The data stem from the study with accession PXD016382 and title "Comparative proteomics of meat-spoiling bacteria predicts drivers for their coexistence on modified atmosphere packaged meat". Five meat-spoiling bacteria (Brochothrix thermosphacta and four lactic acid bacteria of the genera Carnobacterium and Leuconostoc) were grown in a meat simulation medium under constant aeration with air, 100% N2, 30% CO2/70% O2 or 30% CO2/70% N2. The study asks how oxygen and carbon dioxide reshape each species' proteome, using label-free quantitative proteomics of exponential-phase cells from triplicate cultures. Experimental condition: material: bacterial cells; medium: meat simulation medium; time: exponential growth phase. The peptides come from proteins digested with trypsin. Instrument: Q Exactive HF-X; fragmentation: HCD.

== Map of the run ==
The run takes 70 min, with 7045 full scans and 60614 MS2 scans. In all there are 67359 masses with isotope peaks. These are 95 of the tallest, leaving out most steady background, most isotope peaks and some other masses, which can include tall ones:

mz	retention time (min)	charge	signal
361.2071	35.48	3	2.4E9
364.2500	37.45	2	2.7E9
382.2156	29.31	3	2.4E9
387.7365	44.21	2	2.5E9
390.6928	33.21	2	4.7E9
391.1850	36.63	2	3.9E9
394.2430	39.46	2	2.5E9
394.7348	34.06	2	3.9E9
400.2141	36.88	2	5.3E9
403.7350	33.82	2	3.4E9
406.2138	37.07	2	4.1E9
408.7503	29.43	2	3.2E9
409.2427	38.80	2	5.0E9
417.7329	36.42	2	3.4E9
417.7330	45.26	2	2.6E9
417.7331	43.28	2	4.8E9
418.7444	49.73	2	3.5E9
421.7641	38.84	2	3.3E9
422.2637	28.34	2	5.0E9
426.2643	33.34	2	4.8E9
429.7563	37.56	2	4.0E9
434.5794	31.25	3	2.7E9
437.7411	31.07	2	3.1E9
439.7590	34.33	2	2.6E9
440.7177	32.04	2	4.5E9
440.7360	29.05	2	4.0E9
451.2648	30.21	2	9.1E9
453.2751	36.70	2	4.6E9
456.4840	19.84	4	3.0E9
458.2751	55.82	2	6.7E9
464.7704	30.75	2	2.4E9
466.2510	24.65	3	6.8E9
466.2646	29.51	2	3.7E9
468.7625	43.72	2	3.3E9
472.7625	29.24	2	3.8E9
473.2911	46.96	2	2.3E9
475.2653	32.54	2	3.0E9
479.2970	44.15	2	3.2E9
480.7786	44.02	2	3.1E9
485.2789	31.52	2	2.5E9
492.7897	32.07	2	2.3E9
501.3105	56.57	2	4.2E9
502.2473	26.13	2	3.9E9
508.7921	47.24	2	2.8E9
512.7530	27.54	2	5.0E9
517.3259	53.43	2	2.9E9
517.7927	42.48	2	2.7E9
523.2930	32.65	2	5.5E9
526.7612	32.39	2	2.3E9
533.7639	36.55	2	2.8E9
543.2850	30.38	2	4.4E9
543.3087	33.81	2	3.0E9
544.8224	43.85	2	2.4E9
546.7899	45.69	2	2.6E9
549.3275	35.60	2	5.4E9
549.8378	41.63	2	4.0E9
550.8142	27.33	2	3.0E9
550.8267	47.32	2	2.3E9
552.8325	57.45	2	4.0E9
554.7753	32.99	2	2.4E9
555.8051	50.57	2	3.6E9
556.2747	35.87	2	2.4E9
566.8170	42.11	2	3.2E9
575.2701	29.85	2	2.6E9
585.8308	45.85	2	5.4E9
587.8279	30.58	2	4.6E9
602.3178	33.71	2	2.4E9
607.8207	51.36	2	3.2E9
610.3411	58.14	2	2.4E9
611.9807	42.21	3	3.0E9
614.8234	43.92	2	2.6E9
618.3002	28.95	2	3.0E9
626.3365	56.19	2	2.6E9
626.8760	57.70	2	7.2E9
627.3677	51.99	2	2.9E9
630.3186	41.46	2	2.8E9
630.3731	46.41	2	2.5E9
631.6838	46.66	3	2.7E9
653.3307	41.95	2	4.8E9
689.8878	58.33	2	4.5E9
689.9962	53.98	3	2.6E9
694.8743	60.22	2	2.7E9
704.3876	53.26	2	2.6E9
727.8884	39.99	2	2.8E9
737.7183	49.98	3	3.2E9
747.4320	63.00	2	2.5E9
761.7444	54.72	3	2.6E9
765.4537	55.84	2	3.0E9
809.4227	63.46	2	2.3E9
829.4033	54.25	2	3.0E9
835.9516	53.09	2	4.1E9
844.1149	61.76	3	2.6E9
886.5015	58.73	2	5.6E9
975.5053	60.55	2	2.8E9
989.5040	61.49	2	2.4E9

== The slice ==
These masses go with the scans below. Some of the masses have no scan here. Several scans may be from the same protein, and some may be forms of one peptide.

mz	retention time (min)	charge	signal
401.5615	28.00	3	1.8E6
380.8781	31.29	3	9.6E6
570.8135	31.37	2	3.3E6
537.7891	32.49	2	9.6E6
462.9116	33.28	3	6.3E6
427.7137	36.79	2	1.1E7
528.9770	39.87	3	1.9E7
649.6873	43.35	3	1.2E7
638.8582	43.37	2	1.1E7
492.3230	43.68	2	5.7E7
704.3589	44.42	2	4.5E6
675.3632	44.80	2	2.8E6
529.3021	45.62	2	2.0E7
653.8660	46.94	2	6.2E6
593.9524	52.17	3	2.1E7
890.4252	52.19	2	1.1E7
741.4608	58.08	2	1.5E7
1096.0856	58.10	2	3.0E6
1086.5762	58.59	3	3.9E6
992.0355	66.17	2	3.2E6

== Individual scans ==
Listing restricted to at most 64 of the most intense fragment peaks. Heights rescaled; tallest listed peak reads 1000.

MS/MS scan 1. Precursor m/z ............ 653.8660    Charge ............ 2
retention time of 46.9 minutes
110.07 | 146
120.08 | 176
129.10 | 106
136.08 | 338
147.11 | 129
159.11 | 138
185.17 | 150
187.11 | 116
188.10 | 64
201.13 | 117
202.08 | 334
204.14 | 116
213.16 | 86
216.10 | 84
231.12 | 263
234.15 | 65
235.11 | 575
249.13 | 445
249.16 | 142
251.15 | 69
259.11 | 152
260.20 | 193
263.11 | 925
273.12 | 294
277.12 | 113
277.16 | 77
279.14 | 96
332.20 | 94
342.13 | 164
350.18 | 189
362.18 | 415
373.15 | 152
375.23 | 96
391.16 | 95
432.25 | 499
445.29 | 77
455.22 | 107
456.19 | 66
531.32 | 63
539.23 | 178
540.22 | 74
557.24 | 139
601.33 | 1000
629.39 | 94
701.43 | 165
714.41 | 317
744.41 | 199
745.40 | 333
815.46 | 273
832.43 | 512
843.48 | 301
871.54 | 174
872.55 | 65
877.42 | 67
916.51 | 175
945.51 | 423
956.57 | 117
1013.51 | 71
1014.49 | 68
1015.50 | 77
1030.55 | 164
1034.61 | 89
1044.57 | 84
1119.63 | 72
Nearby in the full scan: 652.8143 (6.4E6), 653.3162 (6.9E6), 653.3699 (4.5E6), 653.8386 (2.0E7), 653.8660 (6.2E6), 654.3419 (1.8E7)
Annotation:
  147.11 y1 +K
  234.15 y2 +S
  432.25 y4 +PT
  531.32 y5 +V
  701.43 y7 +GL
  871.54 y9 +GL
  1034.61 y10 +Y
  202.08 b2 +SN
  273.12 b3 +A
  129.10 y1-18
  136.08 Imm-Y
Peptide: SNAYGLGLVPTSK (prob. 0.90)
Further peaks fit a co-eluting peptide: EFNTTLPEDLK/2 at m/z 653.84, with y2 260.20, b2 277.12, y3 375.23, b3 391.16, y5 601.33, y6 714.41, y7 815.46, y8 916.51, y9 1030.55

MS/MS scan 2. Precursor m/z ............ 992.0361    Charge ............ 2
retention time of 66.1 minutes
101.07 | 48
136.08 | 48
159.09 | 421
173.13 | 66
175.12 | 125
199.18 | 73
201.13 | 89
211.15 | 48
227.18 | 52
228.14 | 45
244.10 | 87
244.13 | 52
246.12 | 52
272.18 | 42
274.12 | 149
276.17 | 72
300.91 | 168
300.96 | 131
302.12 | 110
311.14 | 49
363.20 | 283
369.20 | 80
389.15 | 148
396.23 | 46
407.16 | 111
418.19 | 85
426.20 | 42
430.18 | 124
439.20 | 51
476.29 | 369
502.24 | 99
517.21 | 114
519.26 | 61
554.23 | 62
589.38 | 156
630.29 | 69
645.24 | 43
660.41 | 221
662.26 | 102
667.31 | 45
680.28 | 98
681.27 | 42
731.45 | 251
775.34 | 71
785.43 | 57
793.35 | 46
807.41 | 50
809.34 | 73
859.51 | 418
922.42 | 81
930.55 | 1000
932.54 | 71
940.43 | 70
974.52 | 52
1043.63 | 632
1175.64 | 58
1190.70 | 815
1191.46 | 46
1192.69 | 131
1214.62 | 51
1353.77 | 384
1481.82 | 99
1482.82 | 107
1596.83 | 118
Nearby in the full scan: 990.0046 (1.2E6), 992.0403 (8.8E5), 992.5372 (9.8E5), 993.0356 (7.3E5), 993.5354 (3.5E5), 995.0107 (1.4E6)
Annotation:
  175.12 y1 +R
  276.17 y2 +T
  363.20 y3 +S
  476.29 y4 +L
  589.38 y5 +I
  660.41 y6 +A
  731.45 y7 +A
  859.51 y8 +Q
  930.55 y9 +A
  1043.63 y10 +I
  1190.70 y11 +F
  1353.77 y12 +Y
  1481.82 y13 +Q
  201.13 b2 +IS
  502.24 b4 +WD
  630.29 b5 +Q
  793.35 b6 +Y
  940.43 b7 +F
  369.20 b3-18
  775.34 b6-18
  922.42 b7-18
  173.13 a2
  199.18 int(IL-28)
  227.18 int(IL)
  244.10 int(DQ)
  274.12 int(SW)
  302.12 int(WD)
  311.14 int(YF)
  389.15 int(SWD)
  407.16 int(DQY)
  430.18 int(WDQ)
  439.20 int(QYF)
  517.21 int(SWDQ)
  554.23 int(DQYF)
  101.07 Imm-Q
  136.08 Imm-Y
  159.09 Imm-W
  1482.82 y13 M+1
Peptide: ISWDQYFIAQAAILSTR (prob. 0.99)

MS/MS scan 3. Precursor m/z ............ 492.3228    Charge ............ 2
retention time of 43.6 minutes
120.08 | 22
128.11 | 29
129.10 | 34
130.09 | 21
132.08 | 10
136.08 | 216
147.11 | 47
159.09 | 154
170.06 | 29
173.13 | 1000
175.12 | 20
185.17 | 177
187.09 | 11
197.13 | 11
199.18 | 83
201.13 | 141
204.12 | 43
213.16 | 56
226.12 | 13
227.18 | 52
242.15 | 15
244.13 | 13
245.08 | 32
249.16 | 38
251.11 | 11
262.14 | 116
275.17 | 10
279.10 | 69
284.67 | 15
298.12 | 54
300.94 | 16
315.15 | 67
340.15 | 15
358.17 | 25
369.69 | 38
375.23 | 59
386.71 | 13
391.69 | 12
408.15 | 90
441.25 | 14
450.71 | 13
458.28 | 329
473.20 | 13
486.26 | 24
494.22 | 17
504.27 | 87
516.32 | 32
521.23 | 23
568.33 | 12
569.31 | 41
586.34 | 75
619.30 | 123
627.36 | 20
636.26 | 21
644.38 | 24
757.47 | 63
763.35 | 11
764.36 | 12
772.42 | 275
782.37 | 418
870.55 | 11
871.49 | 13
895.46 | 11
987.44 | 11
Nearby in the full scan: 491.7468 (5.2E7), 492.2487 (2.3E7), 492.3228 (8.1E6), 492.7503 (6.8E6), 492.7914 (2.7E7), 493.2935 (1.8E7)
Annotation:
  147.11 y1 +K
  275.17 y2 +Q
  516.32 y5 +AGI
  644.38 y6 +Q
  757.47 y7 +L
  870.55 y8 +L
  227.18 b2 +LL
  129.10 y1-18
  130.09 y1-17
  627.36 y6-17
  199.18 a2
Peptide: LLLQAGIQK (prob. 0.90)

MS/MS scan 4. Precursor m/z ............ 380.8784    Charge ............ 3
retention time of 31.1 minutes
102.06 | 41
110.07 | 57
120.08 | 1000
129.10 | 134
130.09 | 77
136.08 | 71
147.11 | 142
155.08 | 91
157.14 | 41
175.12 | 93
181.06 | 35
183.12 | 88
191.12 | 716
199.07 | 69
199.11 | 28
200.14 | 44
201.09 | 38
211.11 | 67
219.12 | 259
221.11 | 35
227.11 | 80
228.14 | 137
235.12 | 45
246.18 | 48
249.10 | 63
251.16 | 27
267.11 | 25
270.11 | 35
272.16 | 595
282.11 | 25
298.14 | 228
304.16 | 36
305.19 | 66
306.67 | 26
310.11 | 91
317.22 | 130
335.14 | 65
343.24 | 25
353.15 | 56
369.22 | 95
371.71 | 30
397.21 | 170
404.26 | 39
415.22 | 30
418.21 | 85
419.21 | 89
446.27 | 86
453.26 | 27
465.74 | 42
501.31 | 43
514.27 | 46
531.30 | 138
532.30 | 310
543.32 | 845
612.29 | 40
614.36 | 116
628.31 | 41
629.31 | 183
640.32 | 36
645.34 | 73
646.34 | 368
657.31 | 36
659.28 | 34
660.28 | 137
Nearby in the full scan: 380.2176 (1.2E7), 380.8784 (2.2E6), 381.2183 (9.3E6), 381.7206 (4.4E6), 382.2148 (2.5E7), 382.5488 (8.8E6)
Annotation:
  147.11 y1 +K
  305.19 y3 +GT
  404.26 y4 +V
  501.31 y5 +P
  251.16 y5^2+
  397.21 y7^2+ +EY
  465.74 y8^2+ +H
  514.27 y9^2+ +P
  640.32 b5
  129.10 y1-18
  130.09 y1-17
  102.06 Imm-E
  110.07 Imm-H
  136.08 Imm-Y
Peptide: LPHEYPVGTK (prob. 0.90)
Further peaks fit a co-eluting peptide: FAPEAVK/2 at m/z 381.22, with b2 219.12, y2 246.18, y3 317.22, y4 446.27, y5 543.32, y6 614.36

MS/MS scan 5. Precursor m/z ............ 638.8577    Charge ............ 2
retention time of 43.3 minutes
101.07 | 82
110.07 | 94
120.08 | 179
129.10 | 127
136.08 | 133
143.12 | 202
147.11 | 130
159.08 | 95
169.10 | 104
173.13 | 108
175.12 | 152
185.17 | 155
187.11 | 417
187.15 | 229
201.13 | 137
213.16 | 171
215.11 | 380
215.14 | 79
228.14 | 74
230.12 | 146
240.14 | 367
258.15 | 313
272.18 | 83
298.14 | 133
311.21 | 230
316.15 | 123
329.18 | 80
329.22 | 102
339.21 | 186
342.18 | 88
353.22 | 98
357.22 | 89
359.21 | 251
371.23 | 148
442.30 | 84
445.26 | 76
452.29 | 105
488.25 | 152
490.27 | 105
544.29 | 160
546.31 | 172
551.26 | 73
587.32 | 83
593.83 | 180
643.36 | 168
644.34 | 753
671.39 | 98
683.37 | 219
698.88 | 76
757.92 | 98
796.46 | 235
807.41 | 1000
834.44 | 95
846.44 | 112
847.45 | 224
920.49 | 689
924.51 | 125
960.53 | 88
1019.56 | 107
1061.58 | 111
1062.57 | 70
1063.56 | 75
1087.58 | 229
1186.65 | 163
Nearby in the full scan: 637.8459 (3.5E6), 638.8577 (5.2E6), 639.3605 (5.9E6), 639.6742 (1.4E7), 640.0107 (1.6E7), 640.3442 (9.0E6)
Annotation:
  175.12 y1 +R
  359.21 y3 +PS
  488.25 y4 +E
  587.32 y5 +V
  644.34 y6 +G
  807.41 y7 +Y
  920.49 y8 +L
  1019.56 y9 +V
  258.15 b3 +VGT
  357.22 b4 +V
  342.18 y3-17
  240.14 b3-18
  339.21 b4-18
  452.29 b5-18
  129.10 a2
  329.22 a4
  371.23 int(GTVL)
  136.08 Imm-Y
Peptide: VGTVLYGVEPSR (prob. 0.99)

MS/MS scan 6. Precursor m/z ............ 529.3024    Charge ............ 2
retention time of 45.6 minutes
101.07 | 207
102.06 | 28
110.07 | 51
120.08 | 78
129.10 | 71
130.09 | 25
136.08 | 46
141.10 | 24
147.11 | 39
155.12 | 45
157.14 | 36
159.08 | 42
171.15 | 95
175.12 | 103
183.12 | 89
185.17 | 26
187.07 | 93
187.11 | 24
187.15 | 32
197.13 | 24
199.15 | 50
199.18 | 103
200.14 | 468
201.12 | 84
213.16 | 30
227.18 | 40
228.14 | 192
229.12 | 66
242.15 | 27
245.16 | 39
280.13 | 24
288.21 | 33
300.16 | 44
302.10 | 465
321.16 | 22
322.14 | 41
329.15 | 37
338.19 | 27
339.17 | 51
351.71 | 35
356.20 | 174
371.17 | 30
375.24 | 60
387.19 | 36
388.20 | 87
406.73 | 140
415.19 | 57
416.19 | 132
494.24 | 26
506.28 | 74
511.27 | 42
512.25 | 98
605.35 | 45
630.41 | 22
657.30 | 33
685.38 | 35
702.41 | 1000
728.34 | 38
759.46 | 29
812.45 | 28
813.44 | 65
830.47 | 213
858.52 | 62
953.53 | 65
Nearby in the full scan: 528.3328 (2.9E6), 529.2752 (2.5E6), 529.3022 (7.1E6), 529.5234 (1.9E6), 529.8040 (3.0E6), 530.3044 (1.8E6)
Annotation:
  175.12 y1 +R
  288.21 y2 +L
  375.24 y3 +S
  506.28 y4 +M
  605.35 y5 +V
  702.41 y6 +P
  351.71 y6^2+
  830.47 y7 +Q
  228.14 b2 +NL
  356.20 b3 +Q
  685.38 y6-17
  812.45 y7-18
  813.44 y7-17
  406.73 y7-18^2+
  338.19 b3-18
  339.17 b3-17
  200.14 a2
  183.12 int(SL-18)
  197.13 int(PV)
  201.12 int(SL)
  242.15 int(LQ)
  101.07 Imm-Q
Peptide: NLQPVMSLR (prob. 0.99)

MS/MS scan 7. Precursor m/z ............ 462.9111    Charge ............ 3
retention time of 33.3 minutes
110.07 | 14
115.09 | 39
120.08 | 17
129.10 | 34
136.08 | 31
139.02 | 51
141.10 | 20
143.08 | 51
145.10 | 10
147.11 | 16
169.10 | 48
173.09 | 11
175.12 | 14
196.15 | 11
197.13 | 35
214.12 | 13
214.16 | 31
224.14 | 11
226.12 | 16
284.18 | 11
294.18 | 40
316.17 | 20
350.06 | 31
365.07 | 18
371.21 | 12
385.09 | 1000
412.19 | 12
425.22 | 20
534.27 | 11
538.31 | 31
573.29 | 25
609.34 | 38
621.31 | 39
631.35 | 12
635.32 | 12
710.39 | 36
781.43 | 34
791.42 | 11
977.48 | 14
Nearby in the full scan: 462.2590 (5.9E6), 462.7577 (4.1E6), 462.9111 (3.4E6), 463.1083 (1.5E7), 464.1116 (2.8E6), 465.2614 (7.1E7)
Annotation:
  147.11 y1 +K
  284.18 y2 +H
  371.21 y3 +S
  534.27 y4 +Y
  621.31 y5 +S
  791.42 y7 +GI
  977.48 y9 +GE
  573.29 y11^2+ +PA
  129.10 y1-18
  224.14 b2-18
  635.32 b7-18
  214.16 a2
  110.07 Imm-H
  136.08 Imm-Y
Peptide: QLPAGEGISYSHK (prob. 0.90)

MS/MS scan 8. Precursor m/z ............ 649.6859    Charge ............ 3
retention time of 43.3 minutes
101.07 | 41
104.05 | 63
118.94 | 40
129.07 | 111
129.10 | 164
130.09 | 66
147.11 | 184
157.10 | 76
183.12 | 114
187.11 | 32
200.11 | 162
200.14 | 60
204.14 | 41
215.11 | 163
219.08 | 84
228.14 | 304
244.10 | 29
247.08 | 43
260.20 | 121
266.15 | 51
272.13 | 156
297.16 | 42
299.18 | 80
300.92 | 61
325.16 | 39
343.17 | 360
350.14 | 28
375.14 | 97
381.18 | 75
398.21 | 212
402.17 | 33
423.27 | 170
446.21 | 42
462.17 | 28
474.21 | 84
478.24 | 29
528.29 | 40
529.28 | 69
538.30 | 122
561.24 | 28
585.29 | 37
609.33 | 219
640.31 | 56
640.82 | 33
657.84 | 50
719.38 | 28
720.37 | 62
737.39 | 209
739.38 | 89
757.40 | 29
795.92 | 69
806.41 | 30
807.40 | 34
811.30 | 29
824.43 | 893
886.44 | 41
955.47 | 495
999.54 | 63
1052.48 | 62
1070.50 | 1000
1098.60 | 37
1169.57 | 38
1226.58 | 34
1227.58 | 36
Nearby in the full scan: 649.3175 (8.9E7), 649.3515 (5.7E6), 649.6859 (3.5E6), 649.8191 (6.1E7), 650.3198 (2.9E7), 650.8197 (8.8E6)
Annotation:
  147.11 y1 +K
  204.14 y2 +G
  657.84 y13^2+
  739.38 y14^2+ +Y
  795.92 y15^2+ +L
  157.10 b2 +VG
  130.09 y1-17
  187.11 y2-17
  129.10 a2
Peptide: VGTVLYGVEPSRGELADGK (prob. 0.80)
Further peaks fit a co-eluting peptide: AGVDMSQADYLK/2 at m/z 649.32, with b2 129.07, b3 228.14, y2 260.20, b4 343.17, y3 423.27, b5 474.21, y4 538.30, b6 561.24, y5 609.33, y6 737.39, y7 824.43, y8 955.47, y9 1070.50, y10 1169.57, y11 1226.58

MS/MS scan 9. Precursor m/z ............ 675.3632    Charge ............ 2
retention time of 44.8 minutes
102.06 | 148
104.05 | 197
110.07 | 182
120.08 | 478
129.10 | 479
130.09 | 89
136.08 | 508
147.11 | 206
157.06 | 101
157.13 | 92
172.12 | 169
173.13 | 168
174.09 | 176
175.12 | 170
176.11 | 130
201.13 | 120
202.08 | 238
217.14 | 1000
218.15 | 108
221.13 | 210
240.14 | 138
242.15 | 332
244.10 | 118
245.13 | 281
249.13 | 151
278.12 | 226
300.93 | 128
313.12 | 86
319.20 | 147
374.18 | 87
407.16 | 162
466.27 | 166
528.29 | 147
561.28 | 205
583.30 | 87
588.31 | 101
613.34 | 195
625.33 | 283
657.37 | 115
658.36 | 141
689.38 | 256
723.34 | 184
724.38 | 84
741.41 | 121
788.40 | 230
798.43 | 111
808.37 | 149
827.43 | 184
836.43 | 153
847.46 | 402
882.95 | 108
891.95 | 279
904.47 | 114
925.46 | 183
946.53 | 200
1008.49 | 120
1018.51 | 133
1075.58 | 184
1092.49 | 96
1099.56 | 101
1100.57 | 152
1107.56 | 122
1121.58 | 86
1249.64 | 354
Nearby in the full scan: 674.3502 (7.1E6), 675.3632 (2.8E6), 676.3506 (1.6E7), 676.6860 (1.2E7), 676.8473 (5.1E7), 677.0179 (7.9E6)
Annotation:
  175.12 y1 +R
  808.37 y8
  1008.49 y10 +SL
  1107.56 y11 +V
  242.15 b2 +LQ
  1099.56 b11-18
  104.05 Imm-M
  1100.57 b11-18 M+1
Peptide: LQVSLGVDTGM[Oxidation]GR selected as M+1 (prob. 0.30)

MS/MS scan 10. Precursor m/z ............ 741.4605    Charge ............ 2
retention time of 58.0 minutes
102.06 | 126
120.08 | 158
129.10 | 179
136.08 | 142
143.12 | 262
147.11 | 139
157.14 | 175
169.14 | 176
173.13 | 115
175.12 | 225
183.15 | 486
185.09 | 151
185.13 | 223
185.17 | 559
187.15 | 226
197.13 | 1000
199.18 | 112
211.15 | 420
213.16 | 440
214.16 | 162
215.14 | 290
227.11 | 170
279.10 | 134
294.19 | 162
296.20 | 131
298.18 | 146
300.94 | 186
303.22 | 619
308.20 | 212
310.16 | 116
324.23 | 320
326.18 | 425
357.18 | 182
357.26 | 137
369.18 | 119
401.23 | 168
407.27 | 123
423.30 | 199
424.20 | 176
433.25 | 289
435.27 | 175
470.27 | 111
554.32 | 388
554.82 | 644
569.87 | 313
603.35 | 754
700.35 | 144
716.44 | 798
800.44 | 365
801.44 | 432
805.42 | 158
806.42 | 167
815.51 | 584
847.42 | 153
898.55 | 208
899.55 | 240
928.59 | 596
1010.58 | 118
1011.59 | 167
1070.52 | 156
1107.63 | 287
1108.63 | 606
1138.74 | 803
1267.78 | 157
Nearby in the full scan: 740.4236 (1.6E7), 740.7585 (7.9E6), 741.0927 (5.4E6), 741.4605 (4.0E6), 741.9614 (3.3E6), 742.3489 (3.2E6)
Annotation:
  147.11 y1 +K
  433.25 y4 +SQA
  603.35 y6 +GI
  716.44 y7 +L
  815.51 y8 +V
  928.59 y9 +L
  1138.74 y11 +PI
  569.87 y11^2+
  1267.78 y12 +E
  215.14 b2 +IT
  554.32 b5 +EPI
  129.10 y1-18
  197.13 b2-18
  326.18 b3-18
  187.15 a2
  324.23 int(PIL)
  423.30 int(PILV)
  102.06 Imm-E
Peptide: ITEPILVLGISQAK (prob. 0.99)

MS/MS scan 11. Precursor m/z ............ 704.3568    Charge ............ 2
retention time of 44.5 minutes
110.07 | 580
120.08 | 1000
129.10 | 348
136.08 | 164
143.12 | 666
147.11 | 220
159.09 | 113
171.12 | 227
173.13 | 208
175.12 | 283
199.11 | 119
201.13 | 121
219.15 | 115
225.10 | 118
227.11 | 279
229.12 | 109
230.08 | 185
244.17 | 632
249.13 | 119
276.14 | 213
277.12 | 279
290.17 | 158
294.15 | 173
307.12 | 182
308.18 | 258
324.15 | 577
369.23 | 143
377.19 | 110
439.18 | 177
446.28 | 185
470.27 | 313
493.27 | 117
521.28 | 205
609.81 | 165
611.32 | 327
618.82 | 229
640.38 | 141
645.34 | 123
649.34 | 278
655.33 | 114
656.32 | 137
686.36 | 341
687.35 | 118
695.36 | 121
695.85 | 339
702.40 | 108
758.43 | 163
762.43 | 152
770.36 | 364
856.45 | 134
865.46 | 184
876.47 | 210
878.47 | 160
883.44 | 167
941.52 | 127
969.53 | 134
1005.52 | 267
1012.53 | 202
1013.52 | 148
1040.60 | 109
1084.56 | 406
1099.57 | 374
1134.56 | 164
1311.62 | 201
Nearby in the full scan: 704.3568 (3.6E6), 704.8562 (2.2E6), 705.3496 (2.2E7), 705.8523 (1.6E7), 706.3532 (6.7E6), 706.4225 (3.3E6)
Annotation:
  147.11 y1 +K
  244.17 y2 +P
  470.27 y4 +PE
  640.38 y6 +GL
  856.45 y8 +TD
  969.53 y9 +I
  1084.56 y10 +D
  611.32 y11^2+ +H
  324.15 b2 +WH
  439.18 b3 +D
  129.10 y1-18
  695.36 prec-18^2+
  695.85 prec-17^2+
  110.07 Imm-H
  159.09 Imm-W
Peptide: WHDITDGLPEPK (prob. 0.50); else WHDLTDGLPEPK (prob. 0.50)
Further peaks fit a co-eluting peptide: GAFEENIQNLM[Oxidation]K/2 at m/z 705.35, with b3 276.14, y2 294.15, y4 521.28, y5 649.34, y6 762.43, y7 876.47, y8 1005.52, y9 1134.56

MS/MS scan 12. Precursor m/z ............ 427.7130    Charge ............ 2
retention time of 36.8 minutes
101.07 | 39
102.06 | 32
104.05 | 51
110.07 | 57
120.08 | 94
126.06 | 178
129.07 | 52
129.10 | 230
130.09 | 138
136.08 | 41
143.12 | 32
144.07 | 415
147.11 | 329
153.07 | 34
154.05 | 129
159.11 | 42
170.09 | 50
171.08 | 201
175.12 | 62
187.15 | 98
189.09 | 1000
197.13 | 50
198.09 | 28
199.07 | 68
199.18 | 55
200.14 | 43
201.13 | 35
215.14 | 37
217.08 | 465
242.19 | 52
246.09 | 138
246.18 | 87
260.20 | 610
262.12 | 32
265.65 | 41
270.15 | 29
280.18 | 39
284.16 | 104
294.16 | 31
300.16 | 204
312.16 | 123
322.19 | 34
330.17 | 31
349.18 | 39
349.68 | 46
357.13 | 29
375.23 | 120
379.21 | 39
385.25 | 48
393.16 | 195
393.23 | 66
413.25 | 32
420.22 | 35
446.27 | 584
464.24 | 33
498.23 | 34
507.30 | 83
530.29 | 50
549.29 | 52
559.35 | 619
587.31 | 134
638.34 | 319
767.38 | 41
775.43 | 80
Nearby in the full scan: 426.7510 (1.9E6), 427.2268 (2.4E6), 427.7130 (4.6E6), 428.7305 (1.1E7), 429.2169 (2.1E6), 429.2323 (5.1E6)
Annotation:
  147.11 y1 +K
  246.18 y2 +V
  507.30 y4 +NF
  638.34 y5 +M
  767.38 y6 +E
  217.08 b2 +SE
  129.10 y1-18
  130.09 y1-17
  199.07 b2-18
  189.09 a2
  393.16 int(MNF)
  102.06 Imm-E
  104.05 Imm-M
  120.08 Imm-F
Peptide: SEMNFVK (prob. 0.98)

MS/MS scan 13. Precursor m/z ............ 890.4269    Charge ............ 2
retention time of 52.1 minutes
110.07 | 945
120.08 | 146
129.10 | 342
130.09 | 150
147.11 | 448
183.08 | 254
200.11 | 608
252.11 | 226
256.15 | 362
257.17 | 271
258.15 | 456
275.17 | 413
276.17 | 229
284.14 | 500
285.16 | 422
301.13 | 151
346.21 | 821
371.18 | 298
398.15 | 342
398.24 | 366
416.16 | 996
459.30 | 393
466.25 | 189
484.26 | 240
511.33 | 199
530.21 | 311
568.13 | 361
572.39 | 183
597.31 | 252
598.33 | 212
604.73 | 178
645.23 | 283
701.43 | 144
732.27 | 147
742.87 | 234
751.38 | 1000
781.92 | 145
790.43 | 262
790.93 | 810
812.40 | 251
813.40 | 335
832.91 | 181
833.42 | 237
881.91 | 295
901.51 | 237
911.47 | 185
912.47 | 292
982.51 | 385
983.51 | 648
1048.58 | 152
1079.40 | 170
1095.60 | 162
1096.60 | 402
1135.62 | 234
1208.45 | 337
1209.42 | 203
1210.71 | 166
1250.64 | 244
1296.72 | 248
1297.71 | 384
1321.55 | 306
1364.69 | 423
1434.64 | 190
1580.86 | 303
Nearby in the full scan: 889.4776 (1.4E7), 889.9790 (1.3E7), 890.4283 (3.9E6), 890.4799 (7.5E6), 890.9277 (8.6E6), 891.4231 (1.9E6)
Annotation:
  147.11 y1 +K
  275.17 y2 +Q
  346.21 y3 +A
  459.30 y4 +L
  572.39 y5 +L
  701.43 y6 +E
  901.51 y8 +AE
  1048.58 y9 +F
  1135.62 y10 +S
  1250.64 y11 +D
  1364.69 y12 +N
  751.38 y13^2+ +H
  832.91 y14^2+ +Y
  416.16 b3 +DYH
  530.21 b4 +N
  645.23 b5 +D
  732.27 b6 +S
  604.73 b10^2+
  1321.55 b11 +L
  1434.64 b12 +L
  129.10 y1-18
  130.09 y1-17
  257.17 y2-18
  258.15 y2-17
  742.87 y13-17^2+
  398.15 b3-18
  881.91 prec-17^2+
  200.11 int(AQ)
  252.11 int(HN)
  301.13 int(YH)
  110.07 Imm-H
  120.08 Imm-F
  833.42 y14^2+ M+1
Peptide: DYHNDSFAEELLAQK (prob. 0.99)

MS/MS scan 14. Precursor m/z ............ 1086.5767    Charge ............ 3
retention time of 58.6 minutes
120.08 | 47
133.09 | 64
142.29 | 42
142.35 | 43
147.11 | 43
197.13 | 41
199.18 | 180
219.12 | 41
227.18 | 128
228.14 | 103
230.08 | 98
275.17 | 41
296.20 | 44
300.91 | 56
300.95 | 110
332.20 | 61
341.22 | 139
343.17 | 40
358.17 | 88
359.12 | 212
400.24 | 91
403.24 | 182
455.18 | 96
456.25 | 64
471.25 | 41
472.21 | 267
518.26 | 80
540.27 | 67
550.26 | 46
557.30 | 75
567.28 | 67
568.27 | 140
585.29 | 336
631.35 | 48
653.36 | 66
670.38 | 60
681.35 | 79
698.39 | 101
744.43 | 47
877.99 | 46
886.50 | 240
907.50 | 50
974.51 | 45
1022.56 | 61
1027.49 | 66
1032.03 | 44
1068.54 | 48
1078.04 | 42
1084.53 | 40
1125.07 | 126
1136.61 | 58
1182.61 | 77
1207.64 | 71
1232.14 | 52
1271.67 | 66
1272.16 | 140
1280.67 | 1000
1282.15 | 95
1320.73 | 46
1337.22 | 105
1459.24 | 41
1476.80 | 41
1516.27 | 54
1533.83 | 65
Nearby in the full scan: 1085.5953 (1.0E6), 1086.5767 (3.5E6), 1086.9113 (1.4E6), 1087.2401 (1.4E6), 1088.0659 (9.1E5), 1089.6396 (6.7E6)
Annotation:
  147.11 y1 +K
  275.17 y3 +GA
  403.24 y4 +Q
  518.26 y5 +D
  631.35 y6 +I
  744.43 y7 +L
  907.50 y8 +Y
  1136.61 y10 +TQ
  1207.64 y11 +A
  1320.73 y12 +L
  1476.80 y14 +GV
  1533.83 y15 +G
  974.51 y18^2+ +NYH
  1032.03 y19^2+ +D
  1125.07 y21^2+ +SV
  1232.14 y23^2+ +TI
  1280.67 y24^2+ +P
  1337.22 y25^2+ +I
  1459.24 y27^2+ +DE
  1516.27 y28^2+ +N
  227.18 b2 +IL
  341.22 b3 +N
  456.25 b4 +D
  585.29 b5 +E
  698.39 b6 +I
  1271.67 y24-18^2+
  1272.16 y24-17^2+
  567.28 b5-18
  568.27 b5-17
  681.35 b6-17
  199.18 a2
  557.30 a5
  670.38 a6
  228.14 int(LN)
  230.08 int(ND)
  343.17 int(LND)
  358.17 int(DEI)
  359.12 int(NDE)
  472.21 int(LNDE)
Peptide: ILNDEIPTISVDNYHGGVLATQYLIDQGAK (prob. 0.99)

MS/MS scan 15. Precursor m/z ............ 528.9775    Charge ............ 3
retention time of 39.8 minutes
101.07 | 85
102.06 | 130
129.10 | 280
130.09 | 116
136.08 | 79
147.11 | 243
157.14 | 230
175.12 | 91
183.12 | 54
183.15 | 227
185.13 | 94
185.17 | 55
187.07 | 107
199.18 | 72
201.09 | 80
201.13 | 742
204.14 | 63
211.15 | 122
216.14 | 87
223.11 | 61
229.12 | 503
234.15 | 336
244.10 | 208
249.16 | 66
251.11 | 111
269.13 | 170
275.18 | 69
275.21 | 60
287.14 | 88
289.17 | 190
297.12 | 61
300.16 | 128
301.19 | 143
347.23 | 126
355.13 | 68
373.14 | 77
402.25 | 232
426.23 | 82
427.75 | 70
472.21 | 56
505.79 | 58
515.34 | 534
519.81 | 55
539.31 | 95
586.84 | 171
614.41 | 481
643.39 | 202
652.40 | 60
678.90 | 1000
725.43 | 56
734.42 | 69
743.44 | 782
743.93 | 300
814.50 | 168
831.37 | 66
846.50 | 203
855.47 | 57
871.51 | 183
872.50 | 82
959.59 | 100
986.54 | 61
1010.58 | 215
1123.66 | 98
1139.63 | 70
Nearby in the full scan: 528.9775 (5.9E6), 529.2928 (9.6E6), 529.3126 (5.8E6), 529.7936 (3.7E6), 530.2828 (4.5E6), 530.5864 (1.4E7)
Annotation:
  147.11 y1 +K
  234.15 y2 +S
  347.23 y3 +I
  586.84 y10^2+
  643.39 y11^2+ +I
  678.90 y12^2+ +A
  229.12 b2 +VE
  300.16 b3 +A
  129.10 y1-18
  130.09 y1-17
  216.14 y2-18
  734.42 y13-18^2+
  201.13 a2
  101.07 Imm-Q
  102.06 Imm-E
Peptide: VEAITRPTQIEISK (prob. 0.90)

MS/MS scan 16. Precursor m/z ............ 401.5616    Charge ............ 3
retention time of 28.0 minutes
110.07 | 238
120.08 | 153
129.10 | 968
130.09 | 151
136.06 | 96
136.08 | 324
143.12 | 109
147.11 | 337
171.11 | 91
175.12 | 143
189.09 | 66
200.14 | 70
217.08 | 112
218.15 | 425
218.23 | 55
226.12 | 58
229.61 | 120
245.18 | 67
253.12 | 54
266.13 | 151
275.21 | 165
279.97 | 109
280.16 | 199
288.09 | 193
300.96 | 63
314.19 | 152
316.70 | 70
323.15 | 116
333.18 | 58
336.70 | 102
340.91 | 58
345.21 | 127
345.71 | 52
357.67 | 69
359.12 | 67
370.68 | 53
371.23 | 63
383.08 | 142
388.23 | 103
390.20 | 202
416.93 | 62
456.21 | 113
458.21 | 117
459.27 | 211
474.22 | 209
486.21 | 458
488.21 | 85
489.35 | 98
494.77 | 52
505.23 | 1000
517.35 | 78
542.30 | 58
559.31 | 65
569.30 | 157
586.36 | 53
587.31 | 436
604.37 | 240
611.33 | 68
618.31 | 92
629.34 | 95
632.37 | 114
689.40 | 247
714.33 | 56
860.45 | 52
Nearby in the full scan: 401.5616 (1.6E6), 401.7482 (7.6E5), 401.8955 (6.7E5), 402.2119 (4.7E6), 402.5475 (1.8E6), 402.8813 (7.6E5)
Annotation:
  147.11 y1 +K
  275.21 y2 +K
  489.35 y4 +TI
  245.18 y4^2+
  604.37 y5 +D
  266.13 b2 +HQ
  323.15 b3 +G
  486.21 b4 +Y
  714.33 b6 +ID
  129.10 y1-18
  130.09 y1-17
  586.36 y5-18
  110.07 Imm-H
  136.08 Imm-Y
Peptide: HQGYIDTIKK (prob. 0.99)
Further peaks fit a co-eluting peptide: TDKELIDGDAK/3 at m/z 402.21, with b2 217.08, y2 218.15, y3 333.18, y4 390.20, b4 474.22, y5 505.23, b5 587.31, y6 618.31, y8 860.45

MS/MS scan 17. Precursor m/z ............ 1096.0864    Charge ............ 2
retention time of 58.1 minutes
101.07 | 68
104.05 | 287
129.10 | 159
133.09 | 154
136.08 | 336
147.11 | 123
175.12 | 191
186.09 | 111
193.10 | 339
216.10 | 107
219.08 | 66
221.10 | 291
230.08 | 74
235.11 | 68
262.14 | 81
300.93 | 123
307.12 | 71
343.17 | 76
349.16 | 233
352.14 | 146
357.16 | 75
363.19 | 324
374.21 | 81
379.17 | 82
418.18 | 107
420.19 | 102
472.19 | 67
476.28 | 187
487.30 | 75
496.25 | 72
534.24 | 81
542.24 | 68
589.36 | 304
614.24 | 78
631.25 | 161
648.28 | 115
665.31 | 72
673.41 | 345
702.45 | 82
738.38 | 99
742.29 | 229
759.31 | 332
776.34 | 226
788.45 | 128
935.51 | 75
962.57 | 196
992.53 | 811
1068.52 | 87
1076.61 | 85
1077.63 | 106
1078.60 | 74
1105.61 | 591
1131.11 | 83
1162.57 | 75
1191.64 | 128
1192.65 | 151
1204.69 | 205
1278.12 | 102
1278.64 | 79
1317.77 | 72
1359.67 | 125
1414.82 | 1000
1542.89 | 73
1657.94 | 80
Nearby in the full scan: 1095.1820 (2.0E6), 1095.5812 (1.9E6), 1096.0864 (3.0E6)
Annotation:
  175.12 y1 +R
  673.41 y6
  788.45 y7 +D
  935.51 y8 +F
  992.53 y9 +G
  1105.61 y10 +I
  1204.69 y11 +V
  1317.77 y12 +L
  1414.82 y13 +P
  1542.89 y14 +Q
  235.11 b2 +YA
  349.16 b3 +N
  420.19 b4 +A
  534.24 b5 +N
  648.28 b6 +N
  776.34 b7 +Q
  631.25 b6-17
  759.31 b7-17
  1068.52 b10-17
  186.09 int(AN)
  216.10 int(TN)
  357.16 int(NNQ)
  101.07 Imm-Q
  136.08 Imm-Y
Peptide: YANANNQPLVIGFDGTNLIR selected as M+1 (prob. 0.99)

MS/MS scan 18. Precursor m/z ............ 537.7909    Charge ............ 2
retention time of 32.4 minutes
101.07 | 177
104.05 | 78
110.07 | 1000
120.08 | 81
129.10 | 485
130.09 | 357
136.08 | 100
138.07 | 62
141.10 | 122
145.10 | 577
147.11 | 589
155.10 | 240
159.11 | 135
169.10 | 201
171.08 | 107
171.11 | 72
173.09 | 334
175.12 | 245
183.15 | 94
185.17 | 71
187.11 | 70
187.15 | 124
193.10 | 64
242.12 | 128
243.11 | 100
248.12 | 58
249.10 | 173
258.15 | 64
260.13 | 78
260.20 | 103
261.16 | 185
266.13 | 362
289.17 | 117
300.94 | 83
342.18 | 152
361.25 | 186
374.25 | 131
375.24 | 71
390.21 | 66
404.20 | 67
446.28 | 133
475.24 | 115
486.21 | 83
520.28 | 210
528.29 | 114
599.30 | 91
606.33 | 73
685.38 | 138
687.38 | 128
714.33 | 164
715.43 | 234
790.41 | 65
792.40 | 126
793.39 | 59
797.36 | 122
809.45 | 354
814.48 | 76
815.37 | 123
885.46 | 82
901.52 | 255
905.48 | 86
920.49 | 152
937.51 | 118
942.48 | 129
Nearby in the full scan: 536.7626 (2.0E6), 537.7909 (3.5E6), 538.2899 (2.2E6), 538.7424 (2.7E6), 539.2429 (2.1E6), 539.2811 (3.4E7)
Compared with scan 16, the neutral mass is about 128.10 Da lighter. Recurring here: that scan's b2, b4, b6 and y1. Moved by the same mass: scan 16's y4 to 361.25 (y3 here).
Annotation:
  147.11 y1 +K
  260.20 y2 +I
  361.25 y3 +T
  809.45 y7
  937.51 y8 +Q
  266.13 b2 +HQ
  486.21 b4 +GY
  599.30 b5 +I
  714.33 b6 +D
  815.37 b7 +T
  129.10 y1-18
  130.09 y1-17
  920.49 y8-17
  248.12 b2-18
  249.10 b2-17
  797.36 b7-18
  101.07 Imm-Q
  110.07 Imm-H
  136.08 Imm-Y
Peptide: HQGYIDTIK (prob. 0.99)

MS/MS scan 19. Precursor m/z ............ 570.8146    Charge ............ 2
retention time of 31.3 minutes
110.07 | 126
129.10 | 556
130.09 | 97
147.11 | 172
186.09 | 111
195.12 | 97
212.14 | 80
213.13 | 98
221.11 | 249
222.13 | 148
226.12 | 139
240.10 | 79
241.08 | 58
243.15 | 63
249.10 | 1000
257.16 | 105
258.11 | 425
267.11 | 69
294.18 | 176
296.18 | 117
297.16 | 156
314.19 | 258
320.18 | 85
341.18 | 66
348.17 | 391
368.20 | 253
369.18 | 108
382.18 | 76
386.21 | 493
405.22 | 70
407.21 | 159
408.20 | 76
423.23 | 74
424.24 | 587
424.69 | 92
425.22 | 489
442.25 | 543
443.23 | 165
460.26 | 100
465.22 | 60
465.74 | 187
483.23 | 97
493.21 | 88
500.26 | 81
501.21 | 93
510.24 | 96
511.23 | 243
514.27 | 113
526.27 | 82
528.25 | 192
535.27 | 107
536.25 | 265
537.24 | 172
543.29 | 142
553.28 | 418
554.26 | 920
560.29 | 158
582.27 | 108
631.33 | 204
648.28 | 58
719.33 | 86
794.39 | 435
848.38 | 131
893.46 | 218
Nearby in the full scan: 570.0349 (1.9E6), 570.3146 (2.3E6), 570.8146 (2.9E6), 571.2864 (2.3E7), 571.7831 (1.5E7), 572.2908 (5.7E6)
The same neutral mass as scan 4, at another charge and at about the same time. The peaks in common include that scan's y1, y8^2+ and y9^2+.
Annotation:
  147.11 y1 +K
  465.74 y8^2+
  514.27 y9^2+ +P
  893.46 b8
  129.10 y1-18
  130.09 y1-17
  110.07 Imm-H
Peptide: LPHEYPVGTK (prob. 0.90)

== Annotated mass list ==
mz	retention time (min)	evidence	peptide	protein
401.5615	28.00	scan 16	HQGYIDTIKK	Sucrose operon repressor ScrR, LacI family (A0ABP2B8C2)
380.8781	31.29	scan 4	LPHEYPVGTK	alr
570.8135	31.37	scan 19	LPHEYPVGTK	alr
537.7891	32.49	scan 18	HQGYIDTIK	Sucrose operon repressor ScrR, LacI family (A0ABP2B8C2)
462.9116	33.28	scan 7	QLPAGEGISYSHK	alr
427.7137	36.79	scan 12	SEMNFVK	alr
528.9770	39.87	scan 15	VEAITRPTQIEISK	alr
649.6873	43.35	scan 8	VGTVLYGVEPSRGELADGK (uncertain)	alr, if the peptide is right
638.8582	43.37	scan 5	VGTVLYGVEPSR	alr
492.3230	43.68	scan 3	LLLQAGIQK	Competence protein ComE (A0A9Q3XW95)
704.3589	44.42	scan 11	WHDITDGLPEPK (I or L uncertain)	alr
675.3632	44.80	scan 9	LQVSLGVDTGM[Oxidation]GR selected as M+1 (only a guess)	alr, if the peptide is right
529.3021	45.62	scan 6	NLQPVMSLR	alr
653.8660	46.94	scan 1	SNAYGLGLVPTSK	alr
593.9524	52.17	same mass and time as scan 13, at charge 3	DYHNDSFAEELLAQK	Competence protein ComE (A0A9Q3XW95)
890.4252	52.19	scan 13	DYHNDSFAEELLAQK	Competence protein ComE (A0A9Q3XW95)
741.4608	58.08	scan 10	ITEPILVLGISQAK	alr
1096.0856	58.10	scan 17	YANANNQPLVIGFDGTNLIR selected as M+1	Sucrose operon repressor ScrR, LacI family (A0ABP2B8C2)
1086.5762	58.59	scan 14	ILNDEIPTISVDNYHGGVLATQYLIDQGAK	a variant or close relative of Sucrose operon repressor ScrR, LacI family (A0ABP2B8C2)
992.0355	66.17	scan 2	ISWDQYFIAQAAILSTR	Competence protein ComE (A0A9Q3XW95)

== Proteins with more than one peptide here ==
- Scans 1, 4, 5, 6, 7, 10, 11, 12, 15 and 19: 9 peptides of Alanine racemase (alr, A0A9Q3SXD0). These scans cover residues 2-15, 40-52, 78-91, 186-197, 221-232, 240-268 and 319-328 of its 370 residues. Scans 8 and 9 may belong here too.
- Scans 2, 3 and 13: 3 peptides of Competence protein ComE (C122C_1108, A0A9Q3XW95). These scans cover residues 6-22, 106-114 and 120-134 of its 160 residues.
- Scans 14, 16, 17 and 18: 4 peptides of Sucrose operon repressor ScrR, LacI family (C122C_0057, A0ABP2B8C2) or of its close relatives.